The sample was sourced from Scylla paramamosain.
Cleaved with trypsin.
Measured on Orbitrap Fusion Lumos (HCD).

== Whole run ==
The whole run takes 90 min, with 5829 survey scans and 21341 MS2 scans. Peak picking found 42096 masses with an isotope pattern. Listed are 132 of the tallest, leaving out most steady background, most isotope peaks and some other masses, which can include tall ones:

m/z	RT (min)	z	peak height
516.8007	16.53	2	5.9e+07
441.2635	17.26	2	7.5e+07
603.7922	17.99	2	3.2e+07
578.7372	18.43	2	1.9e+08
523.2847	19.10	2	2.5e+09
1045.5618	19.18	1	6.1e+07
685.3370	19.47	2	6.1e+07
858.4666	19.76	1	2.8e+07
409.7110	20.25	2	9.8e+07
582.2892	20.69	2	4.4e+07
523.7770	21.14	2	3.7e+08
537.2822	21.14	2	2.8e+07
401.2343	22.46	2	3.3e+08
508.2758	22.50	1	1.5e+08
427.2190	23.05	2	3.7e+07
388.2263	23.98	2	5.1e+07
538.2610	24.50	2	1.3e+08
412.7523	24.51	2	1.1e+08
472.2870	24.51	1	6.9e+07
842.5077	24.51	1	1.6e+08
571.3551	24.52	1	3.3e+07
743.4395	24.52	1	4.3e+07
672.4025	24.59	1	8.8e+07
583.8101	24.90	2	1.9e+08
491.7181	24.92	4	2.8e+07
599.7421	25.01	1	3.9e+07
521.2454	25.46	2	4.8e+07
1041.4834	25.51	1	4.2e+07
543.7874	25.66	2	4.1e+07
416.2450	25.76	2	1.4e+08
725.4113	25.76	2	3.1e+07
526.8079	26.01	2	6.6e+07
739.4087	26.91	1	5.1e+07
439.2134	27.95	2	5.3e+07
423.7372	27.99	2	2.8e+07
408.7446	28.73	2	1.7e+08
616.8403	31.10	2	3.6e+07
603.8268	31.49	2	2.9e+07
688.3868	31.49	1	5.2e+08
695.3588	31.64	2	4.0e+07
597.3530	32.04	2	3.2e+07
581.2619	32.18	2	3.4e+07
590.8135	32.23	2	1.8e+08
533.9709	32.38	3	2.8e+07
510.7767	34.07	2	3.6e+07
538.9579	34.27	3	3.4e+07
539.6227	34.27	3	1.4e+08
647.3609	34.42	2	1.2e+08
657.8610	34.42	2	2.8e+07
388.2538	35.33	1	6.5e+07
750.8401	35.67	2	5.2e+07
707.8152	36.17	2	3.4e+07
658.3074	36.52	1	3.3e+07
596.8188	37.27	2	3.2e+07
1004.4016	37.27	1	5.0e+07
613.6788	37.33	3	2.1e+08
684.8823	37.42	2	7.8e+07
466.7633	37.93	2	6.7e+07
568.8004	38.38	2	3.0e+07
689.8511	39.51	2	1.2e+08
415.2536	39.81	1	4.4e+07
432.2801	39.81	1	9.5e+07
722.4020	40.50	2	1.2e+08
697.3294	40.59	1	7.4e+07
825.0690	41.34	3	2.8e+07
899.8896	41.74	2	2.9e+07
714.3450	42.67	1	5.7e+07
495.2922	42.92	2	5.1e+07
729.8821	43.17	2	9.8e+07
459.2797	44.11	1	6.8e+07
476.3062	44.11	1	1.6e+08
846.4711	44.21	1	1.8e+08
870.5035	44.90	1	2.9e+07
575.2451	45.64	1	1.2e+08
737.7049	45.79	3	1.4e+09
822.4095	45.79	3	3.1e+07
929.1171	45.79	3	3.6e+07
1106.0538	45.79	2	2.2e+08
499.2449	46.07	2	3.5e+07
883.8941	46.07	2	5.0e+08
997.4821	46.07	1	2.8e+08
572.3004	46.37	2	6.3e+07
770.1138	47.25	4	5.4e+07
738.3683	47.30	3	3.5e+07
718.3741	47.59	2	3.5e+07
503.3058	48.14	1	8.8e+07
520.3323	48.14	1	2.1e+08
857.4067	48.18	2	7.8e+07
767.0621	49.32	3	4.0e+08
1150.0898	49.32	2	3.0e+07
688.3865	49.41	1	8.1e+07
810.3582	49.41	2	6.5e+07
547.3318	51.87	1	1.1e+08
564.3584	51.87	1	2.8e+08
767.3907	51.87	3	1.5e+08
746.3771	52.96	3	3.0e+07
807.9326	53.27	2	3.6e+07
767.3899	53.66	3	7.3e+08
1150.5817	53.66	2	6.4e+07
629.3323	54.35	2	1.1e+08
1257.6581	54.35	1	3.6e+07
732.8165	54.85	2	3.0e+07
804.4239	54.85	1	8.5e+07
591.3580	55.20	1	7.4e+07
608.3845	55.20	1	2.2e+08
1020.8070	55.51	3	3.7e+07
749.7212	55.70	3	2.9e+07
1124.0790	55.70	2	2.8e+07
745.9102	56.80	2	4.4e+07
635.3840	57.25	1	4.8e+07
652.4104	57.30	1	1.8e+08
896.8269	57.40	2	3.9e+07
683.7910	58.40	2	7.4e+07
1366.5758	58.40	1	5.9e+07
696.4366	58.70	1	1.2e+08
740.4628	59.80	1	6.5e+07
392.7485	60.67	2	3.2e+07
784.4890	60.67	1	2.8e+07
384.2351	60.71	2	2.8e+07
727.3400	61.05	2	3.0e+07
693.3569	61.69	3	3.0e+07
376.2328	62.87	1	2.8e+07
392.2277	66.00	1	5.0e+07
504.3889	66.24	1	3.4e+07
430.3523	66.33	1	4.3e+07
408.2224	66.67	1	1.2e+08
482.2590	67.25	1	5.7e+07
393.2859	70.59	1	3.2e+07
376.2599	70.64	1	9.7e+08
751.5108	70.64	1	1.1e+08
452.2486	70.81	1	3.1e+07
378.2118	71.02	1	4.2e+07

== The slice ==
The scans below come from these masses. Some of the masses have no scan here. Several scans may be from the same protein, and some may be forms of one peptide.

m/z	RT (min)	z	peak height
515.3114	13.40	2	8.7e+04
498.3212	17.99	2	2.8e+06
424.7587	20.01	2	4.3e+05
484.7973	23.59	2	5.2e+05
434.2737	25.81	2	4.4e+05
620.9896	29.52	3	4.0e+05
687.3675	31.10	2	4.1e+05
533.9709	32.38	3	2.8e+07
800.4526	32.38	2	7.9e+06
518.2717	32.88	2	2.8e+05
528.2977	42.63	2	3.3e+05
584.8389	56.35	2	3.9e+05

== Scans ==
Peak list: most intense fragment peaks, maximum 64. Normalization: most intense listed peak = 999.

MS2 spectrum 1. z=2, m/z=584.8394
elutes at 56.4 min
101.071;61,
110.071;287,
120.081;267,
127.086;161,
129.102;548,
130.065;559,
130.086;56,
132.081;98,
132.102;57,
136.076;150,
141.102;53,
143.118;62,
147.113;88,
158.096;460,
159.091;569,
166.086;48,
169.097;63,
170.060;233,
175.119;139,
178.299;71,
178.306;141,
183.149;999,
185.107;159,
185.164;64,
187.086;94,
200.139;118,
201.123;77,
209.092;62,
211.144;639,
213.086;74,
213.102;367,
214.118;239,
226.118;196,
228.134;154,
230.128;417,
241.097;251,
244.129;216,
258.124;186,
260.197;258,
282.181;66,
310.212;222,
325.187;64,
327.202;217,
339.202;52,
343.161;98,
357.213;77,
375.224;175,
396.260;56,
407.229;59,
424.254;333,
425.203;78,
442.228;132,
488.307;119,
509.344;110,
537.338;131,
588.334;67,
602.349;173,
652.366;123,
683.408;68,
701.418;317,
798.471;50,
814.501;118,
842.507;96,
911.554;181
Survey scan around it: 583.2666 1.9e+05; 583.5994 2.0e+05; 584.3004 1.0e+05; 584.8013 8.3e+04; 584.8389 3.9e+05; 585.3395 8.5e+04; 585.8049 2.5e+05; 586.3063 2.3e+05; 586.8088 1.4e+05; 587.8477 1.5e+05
Fragment annotation:
immonium W 159.091
a2 230.128
int PIVN 424.254
y6 701.418
y2 260.197
int PIV 310.212
int IVN 327.202
b2 258.124
y8 911.554
y3 375.224
y5 602.349
int VNLD 442.228
int PIVNL 537.338
int PIVNLD 652.366
y4 488.307
y7 814.501
int NLD 343.161
y3-H2O 357.213
y6-H2O 683.408
int API 282.181
y1 132.102
Best candidate: WAPIVNLDKL (99%)
From: Large ribosomal subunit protein uL15 (O3P69_018007, A0AAW0TIC2)

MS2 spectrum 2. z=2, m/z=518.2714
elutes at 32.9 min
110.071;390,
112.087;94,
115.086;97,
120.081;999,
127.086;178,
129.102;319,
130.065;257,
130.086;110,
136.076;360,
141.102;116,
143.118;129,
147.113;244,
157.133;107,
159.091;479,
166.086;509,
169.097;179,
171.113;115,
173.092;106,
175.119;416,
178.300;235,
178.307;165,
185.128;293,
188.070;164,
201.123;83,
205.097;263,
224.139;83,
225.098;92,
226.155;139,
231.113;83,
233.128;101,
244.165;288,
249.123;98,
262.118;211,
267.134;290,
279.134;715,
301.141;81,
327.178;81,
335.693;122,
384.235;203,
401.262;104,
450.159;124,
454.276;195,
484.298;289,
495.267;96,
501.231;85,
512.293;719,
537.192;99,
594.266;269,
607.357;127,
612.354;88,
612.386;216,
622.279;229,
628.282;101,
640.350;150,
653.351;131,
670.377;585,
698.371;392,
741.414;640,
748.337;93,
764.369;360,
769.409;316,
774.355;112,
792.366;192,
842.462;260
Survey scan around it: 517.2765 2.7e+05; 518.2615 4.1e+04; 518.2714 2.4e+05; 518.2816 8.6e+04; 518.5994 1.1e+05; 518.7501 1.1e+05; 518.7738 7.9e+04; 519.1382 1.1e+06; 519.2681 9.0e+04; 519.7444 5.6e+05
Fragment annotation:
immonium F 120.081
b4 512.293
a6 741.414
a5 670.377
y1 166.086
immonium W 159.091
b5 698.371
b6 769.409
y2 267.134
a4 484.298
b3 384.235
y2-H2O 249.123
b4-NH3 495.267
immonium R-NH3 112.087
Best candidate: RVQQWATF (98%)
From: 39S ribosomal protein L13, mitochondrial (O3P69_003559, A0AAW0UIU9)

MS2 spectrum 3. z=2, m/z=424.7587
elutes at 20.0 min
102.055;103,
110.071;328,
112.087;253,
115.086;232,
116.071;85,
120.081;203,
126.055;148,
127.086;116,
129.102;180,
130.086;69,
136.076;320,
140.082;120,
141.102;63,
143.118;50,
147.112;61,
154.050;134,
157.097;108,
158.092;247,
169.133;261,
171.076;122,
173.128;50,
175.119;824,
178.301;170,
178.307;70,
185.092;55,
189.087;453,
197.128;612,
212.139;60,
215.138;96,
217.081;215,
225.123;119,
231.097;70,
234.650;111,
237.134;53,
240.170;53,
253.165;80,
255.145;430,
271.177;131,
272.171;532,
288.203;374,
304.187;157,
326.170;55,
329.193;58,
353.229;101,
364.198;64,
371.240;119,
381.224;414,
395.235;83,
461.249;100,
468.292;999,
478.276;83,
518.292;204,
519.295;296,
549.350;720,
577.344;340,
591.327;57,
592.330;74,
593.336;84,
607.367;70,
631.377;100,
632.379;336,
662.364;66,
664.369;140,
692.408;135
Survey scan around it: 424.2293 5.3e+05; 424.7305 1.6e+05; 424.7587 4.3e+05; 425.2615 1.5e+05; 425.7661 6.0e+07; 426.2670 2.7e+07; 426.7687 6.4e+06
Fragment annotation:
y4 468.292
y1 175.119
a5 549.350
a2 197.128
y2 272.171
y2-NH3 255.145
b3 381.224
b5 577.344
immonium R-NH3 112.087
y1-NH3 158.092
y5-NH3²⁺ 304.187
b2 225.123
y3 371.240
y4²⁺ 234.650
a3 353.229
b4-NH3 461.249
b4 478.276
y5-NH3 607.367
b3-NH3 364.198
b6-NH3²⁺ 329.193
Best candidate: (pyro)-QLRPVPR (99%)
From: 39S ribosomal protein L13, mitochondrial (O3P69_003559, A0AAW0UIU9)

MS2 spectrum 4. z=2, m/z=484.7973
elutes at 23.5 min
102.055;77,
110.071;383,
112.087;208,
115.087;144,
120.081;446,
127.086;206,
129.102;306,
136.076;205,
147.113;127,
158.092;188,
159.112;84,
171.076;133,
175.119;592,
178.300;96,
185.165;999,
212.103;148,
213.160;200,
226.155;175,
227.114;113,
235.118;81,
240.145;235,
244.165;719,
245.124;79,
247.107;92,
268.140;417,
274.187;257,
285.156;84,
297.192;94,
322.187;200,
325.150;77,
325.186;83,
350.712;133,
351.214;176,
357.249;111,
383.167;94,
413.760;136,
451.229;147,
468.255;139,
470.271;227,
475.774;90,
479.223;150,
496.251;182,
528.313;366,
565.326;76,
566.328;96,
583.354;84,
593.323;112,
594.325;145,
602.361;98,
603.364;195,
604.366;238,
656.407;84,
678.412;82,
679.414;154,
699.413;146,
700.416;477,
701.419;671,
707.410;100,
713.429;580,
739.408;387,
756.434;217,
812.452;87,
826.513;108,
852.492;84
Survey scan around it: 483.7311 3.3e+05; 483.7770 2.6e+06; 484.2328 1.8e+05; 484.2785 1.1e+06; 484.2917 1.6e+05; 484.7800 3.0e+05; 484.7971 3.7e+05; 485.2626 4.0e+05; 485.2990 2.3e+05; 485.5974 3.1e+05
Fragment annotation:
a2 185.165
y2 244.165
y7-NH3 739.408
y5 528.313
y1-H2O 129.102
y7 756.434
b2 213.160
y2-H2O 226.155
y6 699.413
y1 147.113
y3 357.249
int GNL 285.156
y8-NH3 852.492
int NLP 325.186
Best candidate: VLGK(carb)GNLPK (80%) / (carb)-VLGKGNLPK (5%)
Localization is not certain.
From: Large ribosomal subunit protein uL15 (O3P69_018007, A0AAW0TIC2)

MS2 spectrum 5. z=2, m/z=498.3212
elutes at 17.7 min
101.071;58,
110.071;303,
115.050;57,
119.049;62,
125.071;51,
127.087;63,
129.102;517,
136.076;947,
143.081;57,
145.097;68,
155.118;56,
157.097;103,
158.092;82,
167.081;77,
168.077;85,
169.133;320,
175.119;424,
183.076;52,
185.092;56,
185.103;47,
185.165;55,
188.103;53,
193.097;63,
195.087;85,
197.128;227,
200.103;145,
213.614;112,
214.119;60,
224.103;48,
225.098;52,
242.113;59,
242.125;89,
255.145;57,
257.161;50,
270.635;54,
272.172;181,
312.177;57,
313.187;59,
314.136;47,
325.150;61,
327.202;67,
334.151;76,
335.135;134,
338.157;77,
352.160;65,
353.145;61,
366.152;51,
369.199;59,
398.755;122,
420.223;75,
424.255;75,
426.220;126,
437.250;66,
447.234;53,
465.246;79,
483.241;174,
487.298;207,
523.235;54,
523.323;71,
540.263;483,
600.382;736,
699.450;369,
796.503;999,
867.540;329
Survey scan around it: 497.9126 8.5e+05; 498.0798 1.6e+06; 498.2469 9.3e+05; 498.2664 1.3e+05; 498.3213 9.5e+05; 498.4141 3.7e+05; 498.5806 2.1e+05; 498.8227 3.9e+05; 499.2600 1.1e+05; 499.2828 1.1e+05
Fragment annotation:
y7 796.503
y5 600.382
y1 175.119
y6 699.450
y8 867.540
y4 487.298
y7²⁺ 398.755
y1-NH3 158.092
int PVIN 424.255
int PVINV 523.323
int VIN 327.202
int NVV 313.187
y2-NH3 257.161
Best candidate: KAPVINVVR (99%)
From: Large ribosomal subunit protein uL15 (O3P69_018007, A0AAW0TIC2)

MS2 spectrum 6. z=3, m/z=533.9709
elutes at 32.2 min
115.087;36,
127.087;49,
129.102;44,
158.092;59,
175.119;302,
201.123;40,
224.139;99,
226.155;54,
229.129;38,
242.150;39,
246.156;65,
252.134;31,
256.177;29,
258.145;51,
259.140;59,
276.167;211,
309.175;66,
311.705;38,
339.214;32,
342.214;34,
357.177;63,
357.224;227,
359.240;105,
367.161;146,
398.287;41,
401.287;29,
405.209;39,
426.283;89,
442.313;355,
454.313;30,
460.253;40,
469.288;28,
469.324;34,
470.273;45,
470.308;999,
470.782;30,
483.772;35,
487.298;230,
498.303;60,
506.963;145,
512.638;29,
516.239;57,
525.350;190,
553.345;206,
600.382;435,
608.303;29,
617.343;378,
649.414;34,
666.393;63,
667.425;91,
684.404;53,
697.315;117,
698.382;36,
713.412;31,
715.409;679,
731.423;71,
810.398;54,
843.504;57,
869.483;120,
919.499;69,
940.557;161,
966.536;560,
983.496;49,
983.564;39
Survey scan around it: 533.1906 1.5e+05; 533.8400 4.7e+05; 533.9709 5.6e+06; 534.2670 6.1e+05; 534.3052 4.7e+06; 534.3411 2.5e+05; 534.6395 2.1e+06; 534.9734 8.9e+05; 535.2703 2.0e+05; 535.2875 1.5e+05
Fragment annotation:
b4 470.308
y6 715.409
y8-NH3 966.536
y5 600.382
b5 617.343
a4 442.313
y1 175.119
y4 487.298
b3 357.224
b5-CH4SO 553.345
y7-NH3 869.483
y3 359.240
b5²⁺ 309.175
y2 246.156
int DIQ 357.177
y1-NH3 158.092
b8-NH3 983.496
y4-NH3 470.273
int VT 201.123
y8 983.564
int IQ 242.150
y2-NH3 229.129
y6-NH3 698.382
y8-NH3²⁺ 483.772
y3-NH3 342.214
b3-H2O 339.214
b2 256.177
parent-CH4SO³⁺ 512.638
y4-H2O 469.288
Best candidate: RVTIM(ox)PK(carb)DIQLAR (85%)
From: Histone H3 (O3P69_018652, A0AAW0SDA9)

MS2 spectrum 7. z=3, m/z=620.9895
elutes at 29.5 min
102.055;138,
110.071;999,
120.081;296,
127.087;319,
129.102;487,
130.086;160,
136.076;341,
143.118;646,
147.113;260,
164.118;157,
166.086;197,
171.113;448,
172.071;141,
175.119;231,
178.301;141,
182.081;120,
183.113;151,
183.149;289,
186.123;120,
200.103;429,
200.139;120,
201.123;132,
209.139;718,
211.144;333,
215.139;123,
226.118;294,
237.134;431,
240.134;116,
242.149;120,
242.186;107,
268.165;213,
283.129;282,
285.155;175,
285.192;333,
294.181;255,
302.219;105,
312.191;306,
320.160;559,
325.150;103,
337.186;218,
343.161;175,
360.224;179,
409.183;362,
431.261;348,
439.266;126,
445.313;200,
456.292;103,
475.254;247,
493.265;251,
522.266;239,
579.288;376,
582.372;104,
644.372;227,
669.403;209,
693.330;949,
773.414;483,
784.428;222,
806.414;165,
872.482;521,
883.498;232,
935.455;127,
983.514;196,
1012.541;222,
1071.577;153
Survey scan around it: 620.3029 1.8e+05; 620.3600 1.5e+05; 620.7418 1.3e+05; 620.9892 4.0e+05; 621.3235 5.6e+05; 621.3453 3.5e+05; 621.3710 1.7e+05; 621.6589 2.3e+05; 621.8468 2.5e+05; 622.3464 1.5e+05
Fragment annotation: nothing assigned
Best candidate: unidentified

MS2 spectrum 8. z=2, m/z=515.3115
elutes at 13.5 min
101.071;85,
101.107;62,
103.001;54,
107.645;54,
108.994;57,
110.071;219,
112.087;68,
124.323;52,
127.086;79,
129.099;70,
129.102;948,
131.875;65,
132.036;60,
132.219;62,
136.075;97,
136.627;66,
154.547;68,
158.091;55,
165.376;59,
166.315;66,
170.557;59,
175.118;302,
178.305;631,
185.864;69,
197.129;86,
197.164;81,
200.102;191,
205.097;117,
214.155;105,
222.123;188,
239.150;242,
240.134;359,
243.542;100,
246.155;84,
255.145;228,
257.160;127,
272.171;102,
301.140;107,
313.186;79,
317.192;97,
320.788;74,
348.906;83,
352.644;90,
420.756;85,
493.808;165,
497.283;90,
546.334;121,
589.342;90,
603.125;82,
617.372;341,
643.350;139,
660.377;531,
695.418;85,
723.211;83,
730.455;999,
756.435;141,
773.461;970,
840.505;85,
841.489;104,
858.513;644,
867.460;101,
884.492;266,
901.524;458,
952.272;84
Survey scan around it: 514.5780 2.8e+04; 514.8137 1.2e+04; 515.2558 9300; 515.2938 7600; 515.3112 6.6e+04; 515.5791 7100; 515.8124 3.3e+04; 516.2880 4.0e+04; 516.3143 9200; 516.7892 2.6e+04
Fragment annotation:
y7 773.461
y6 660.377
y8 901.524
b2-NH3 240.134
y1 175.118
y8-NH3 884.492
b2-H2O 239.150
y7-NH3 756.435
y6-NH3 643.350
b2 257.160
y3 317.192
y5 589.342
b6-H2O 695.418
immonium Q 101.071
y2 246.155
int QLA 313.186
immonium R-NH3 112.087
a1 101.107
y1-NH3 158.091
Best candidate: KQLATK(carb)AAR (70%)
From: Histone H3 (O3P69_018652, A0AAW0SDA9), if the peptide is right

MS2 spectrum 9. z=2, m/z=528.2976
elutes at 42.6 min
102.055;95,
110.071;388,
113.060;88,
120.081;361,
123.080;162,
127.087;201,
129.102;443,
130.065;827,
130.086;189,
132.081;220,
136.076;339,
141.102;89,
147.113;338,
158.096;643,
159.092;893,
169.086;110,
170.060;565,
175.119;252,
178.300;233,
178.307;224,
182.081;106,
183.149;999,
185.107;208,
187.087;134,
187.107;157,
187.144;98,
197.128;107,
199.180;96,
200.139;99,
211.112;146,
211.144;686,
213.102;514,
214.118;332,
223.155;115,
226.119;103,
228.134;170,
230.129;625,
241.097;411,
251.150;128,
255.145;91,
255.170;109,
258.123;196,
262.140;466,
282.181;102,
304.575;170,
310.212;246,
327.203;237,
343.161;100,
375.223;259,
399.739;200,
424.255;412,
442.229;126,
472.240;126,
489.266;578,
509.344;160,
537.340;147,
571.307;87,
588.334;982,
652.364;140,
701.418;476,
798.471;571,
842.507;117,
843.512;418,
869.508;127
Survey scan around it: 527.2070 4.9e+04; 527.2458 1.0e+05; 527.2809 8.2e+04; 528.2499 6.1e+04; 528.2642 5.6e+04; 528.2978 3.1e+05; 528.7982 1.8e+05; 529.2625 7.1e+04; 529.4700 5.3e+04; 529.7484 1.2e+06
Against scan 1, this peptide measures about 113.08 Da lighter. The peaks in common include scan 1's b2. Shifted by that mass: that scan's y2 to 147.113 (y1 here), y3 to 262.140 (y2 here), y4 to 375.223 (y3 here), y5 to 489.266 (y4 here), y6 to 588.334 (y5 here).
Fragment annotation:
y5 588.334
immonium W 159.092
a2 230.129
y4 489.266
y7 798.471
y6 701.418
y2 262.140
y1-H2O 129.102
int PIVN 424.255
y1 147.113
y3 375.223
int PIV 310.212
int IVN 327.203
y7²⁺ 399.739
b2 258.123
y1-NH3 130.086
int PIVNL 537.340
int PIVNLD 652.364
y8 869.508
y4-NH3 472.240
int VNLD 442.229
int API 282.181
int NLD 343.161
y5-NH3 571.307
Best candidate: WAPIVNLDK (99%)
From: Large ribosomal subunit protein uL15 (O3P69_018007, A0AAW0TIC2)

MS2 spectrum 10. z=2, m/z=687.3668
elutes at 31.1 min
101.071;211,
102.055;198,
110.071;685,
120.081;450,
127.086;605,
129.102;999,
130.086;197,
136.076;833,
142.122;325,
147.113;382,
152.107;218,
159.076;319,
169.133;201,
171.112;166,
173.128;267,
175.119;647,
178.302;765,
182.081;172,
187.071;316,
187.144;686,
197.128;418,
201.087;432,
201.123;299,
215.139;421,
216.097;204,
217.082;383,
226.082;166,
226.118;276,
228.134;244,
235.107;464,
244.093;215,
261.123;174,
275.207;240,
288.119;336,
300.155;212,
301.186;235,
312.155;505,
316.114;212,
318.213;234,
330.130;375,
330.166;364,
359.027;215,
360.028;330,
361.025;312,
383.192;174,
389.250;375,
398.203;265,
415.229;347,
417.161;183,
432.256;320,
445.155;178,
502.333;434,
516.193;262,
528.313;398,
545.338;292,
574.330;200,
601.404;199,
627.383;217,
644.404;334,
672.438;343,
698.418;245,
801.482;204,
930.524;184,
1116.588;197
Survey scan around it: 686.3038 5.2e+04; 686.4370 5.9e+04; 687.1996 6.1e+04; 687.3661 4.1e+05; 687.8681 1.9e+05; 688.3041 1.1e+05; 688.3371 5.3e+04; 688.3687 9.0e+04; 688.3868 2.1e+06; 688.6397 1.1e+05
Fragment annotation: nothing assigned
Best candidate: unassigned

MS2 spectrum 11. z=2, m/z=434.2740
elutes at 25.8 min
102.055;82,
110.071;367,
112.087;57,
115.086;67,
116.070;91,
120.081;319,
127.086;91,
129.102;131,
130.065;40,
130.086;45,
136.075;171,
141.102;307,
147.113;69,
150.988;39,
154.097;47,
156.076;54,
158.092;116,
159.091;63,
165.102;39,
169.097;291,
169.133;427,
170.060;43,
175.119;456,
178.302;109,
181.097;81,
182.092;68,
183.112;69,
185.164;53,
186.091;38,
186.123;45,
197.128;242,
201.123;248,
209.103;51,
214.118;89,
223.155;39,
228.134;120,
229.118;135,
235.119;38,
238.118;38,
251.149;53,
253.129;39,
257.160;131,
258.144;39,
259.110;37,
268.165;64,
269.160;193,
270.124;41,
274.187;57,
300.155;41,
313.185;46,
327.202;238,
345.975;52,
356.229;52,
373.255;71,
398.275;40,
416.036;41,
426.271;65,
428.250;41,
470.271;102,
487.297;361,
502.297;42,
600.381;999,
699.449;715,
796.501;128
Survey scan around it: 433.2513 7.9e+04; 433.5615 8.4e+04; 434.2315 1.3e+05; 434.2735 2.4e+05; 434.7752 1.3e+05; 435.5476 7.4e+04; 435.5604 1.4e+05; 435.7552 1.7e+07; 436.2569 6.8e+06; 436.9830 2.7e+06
Compared with scan 5, this peptide measures about 128.09 Da lighter. Recurring here: scan 5's y1, y4, y5, y6 and y7.
Fragment annotation:
y5 600.381
y6 699.449
y1 175.119
int PV-CO 169.133
y4 487.297
a2 141.102
b2 169.097
int PV 197.128
int VIN 327.202
y2-NH3 257.160
y7 796.501
int IN 228.134
y1-NH3 158.092
y4-NH3 470.271
int NV 214.118
y3 373.255
int VINV 426.271
b3 268.165
immonium R-NH3 112.087
y2 274.187
y3-NH3 356.229
int NVV 313.185
int NV-CO 186.123
Best candidate: APVINVVR (99%)
From: Large ribosomal subunit protein uL15 (O3P69_018007, A0AAW0TIC2)

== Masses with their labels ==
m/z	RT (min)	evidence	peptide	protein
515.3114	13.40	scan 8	KQLATK(carb)AAR (uncertain)	Histone H3 (A0AAW0SDA9), if the peptide is right
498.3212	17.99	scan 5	KAPVINVVR	Large ribosomal subunit protein uL15 (A0AAW0TIC2)
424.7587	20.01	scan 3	(pyro)-QLRPVPR	39S ribosomal protein L13, mitochondrial (A0AAW0UIU9)
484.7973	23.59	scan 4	VLGK(carb)GNLPK (site uncertain)	Large ribosomal subunit protein uL15 (A0AAW0TIC2)
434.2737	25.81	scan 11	APVINVVR	Large ribosomal subunit protein uL15 (A0AAW0TIC2)
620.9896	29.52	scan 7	not assigned	-
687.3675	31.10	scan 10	not assigned	-
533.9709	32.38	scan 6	RVTIM(ox)PK(carb)DIQLAR	Histone H3 (A0AAW0SDA9)
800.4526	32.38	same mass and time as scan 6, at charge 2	RVTIM(ox)PK(carb)DIQLAR	Histone H3 (A0AAW0SDA9)
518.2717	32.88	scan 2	RVQQWATF	39S ribosomal protein L13, mitochondrial (A0AAW0UIU9)
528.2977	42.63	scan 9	WAPIVNLDK	Large ribosomal subunit protein uL15 (A0AAW0TIC2)
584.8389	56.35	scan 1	WAPIVNLDKL	Large ribosomal subunit protein uL15 (A0AAW0TIC2)

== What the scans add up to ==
- Scans 1, 4, 5, 9 and 11: 5 peptides of Large ribosomal subunit protein uL15 (O3P69_018007, A0AAW0TIC2). These scans cover residues 69-78, 96-104 and 110-118 of its 147 residues.
- Scans 2 and 3: 2 peptides of 39S ribosomal protein L13, mitochondrial (O3P69_003559, A0AAW0UIU9). These scans cover residues 6-13 and 146-152 of its 178 residues.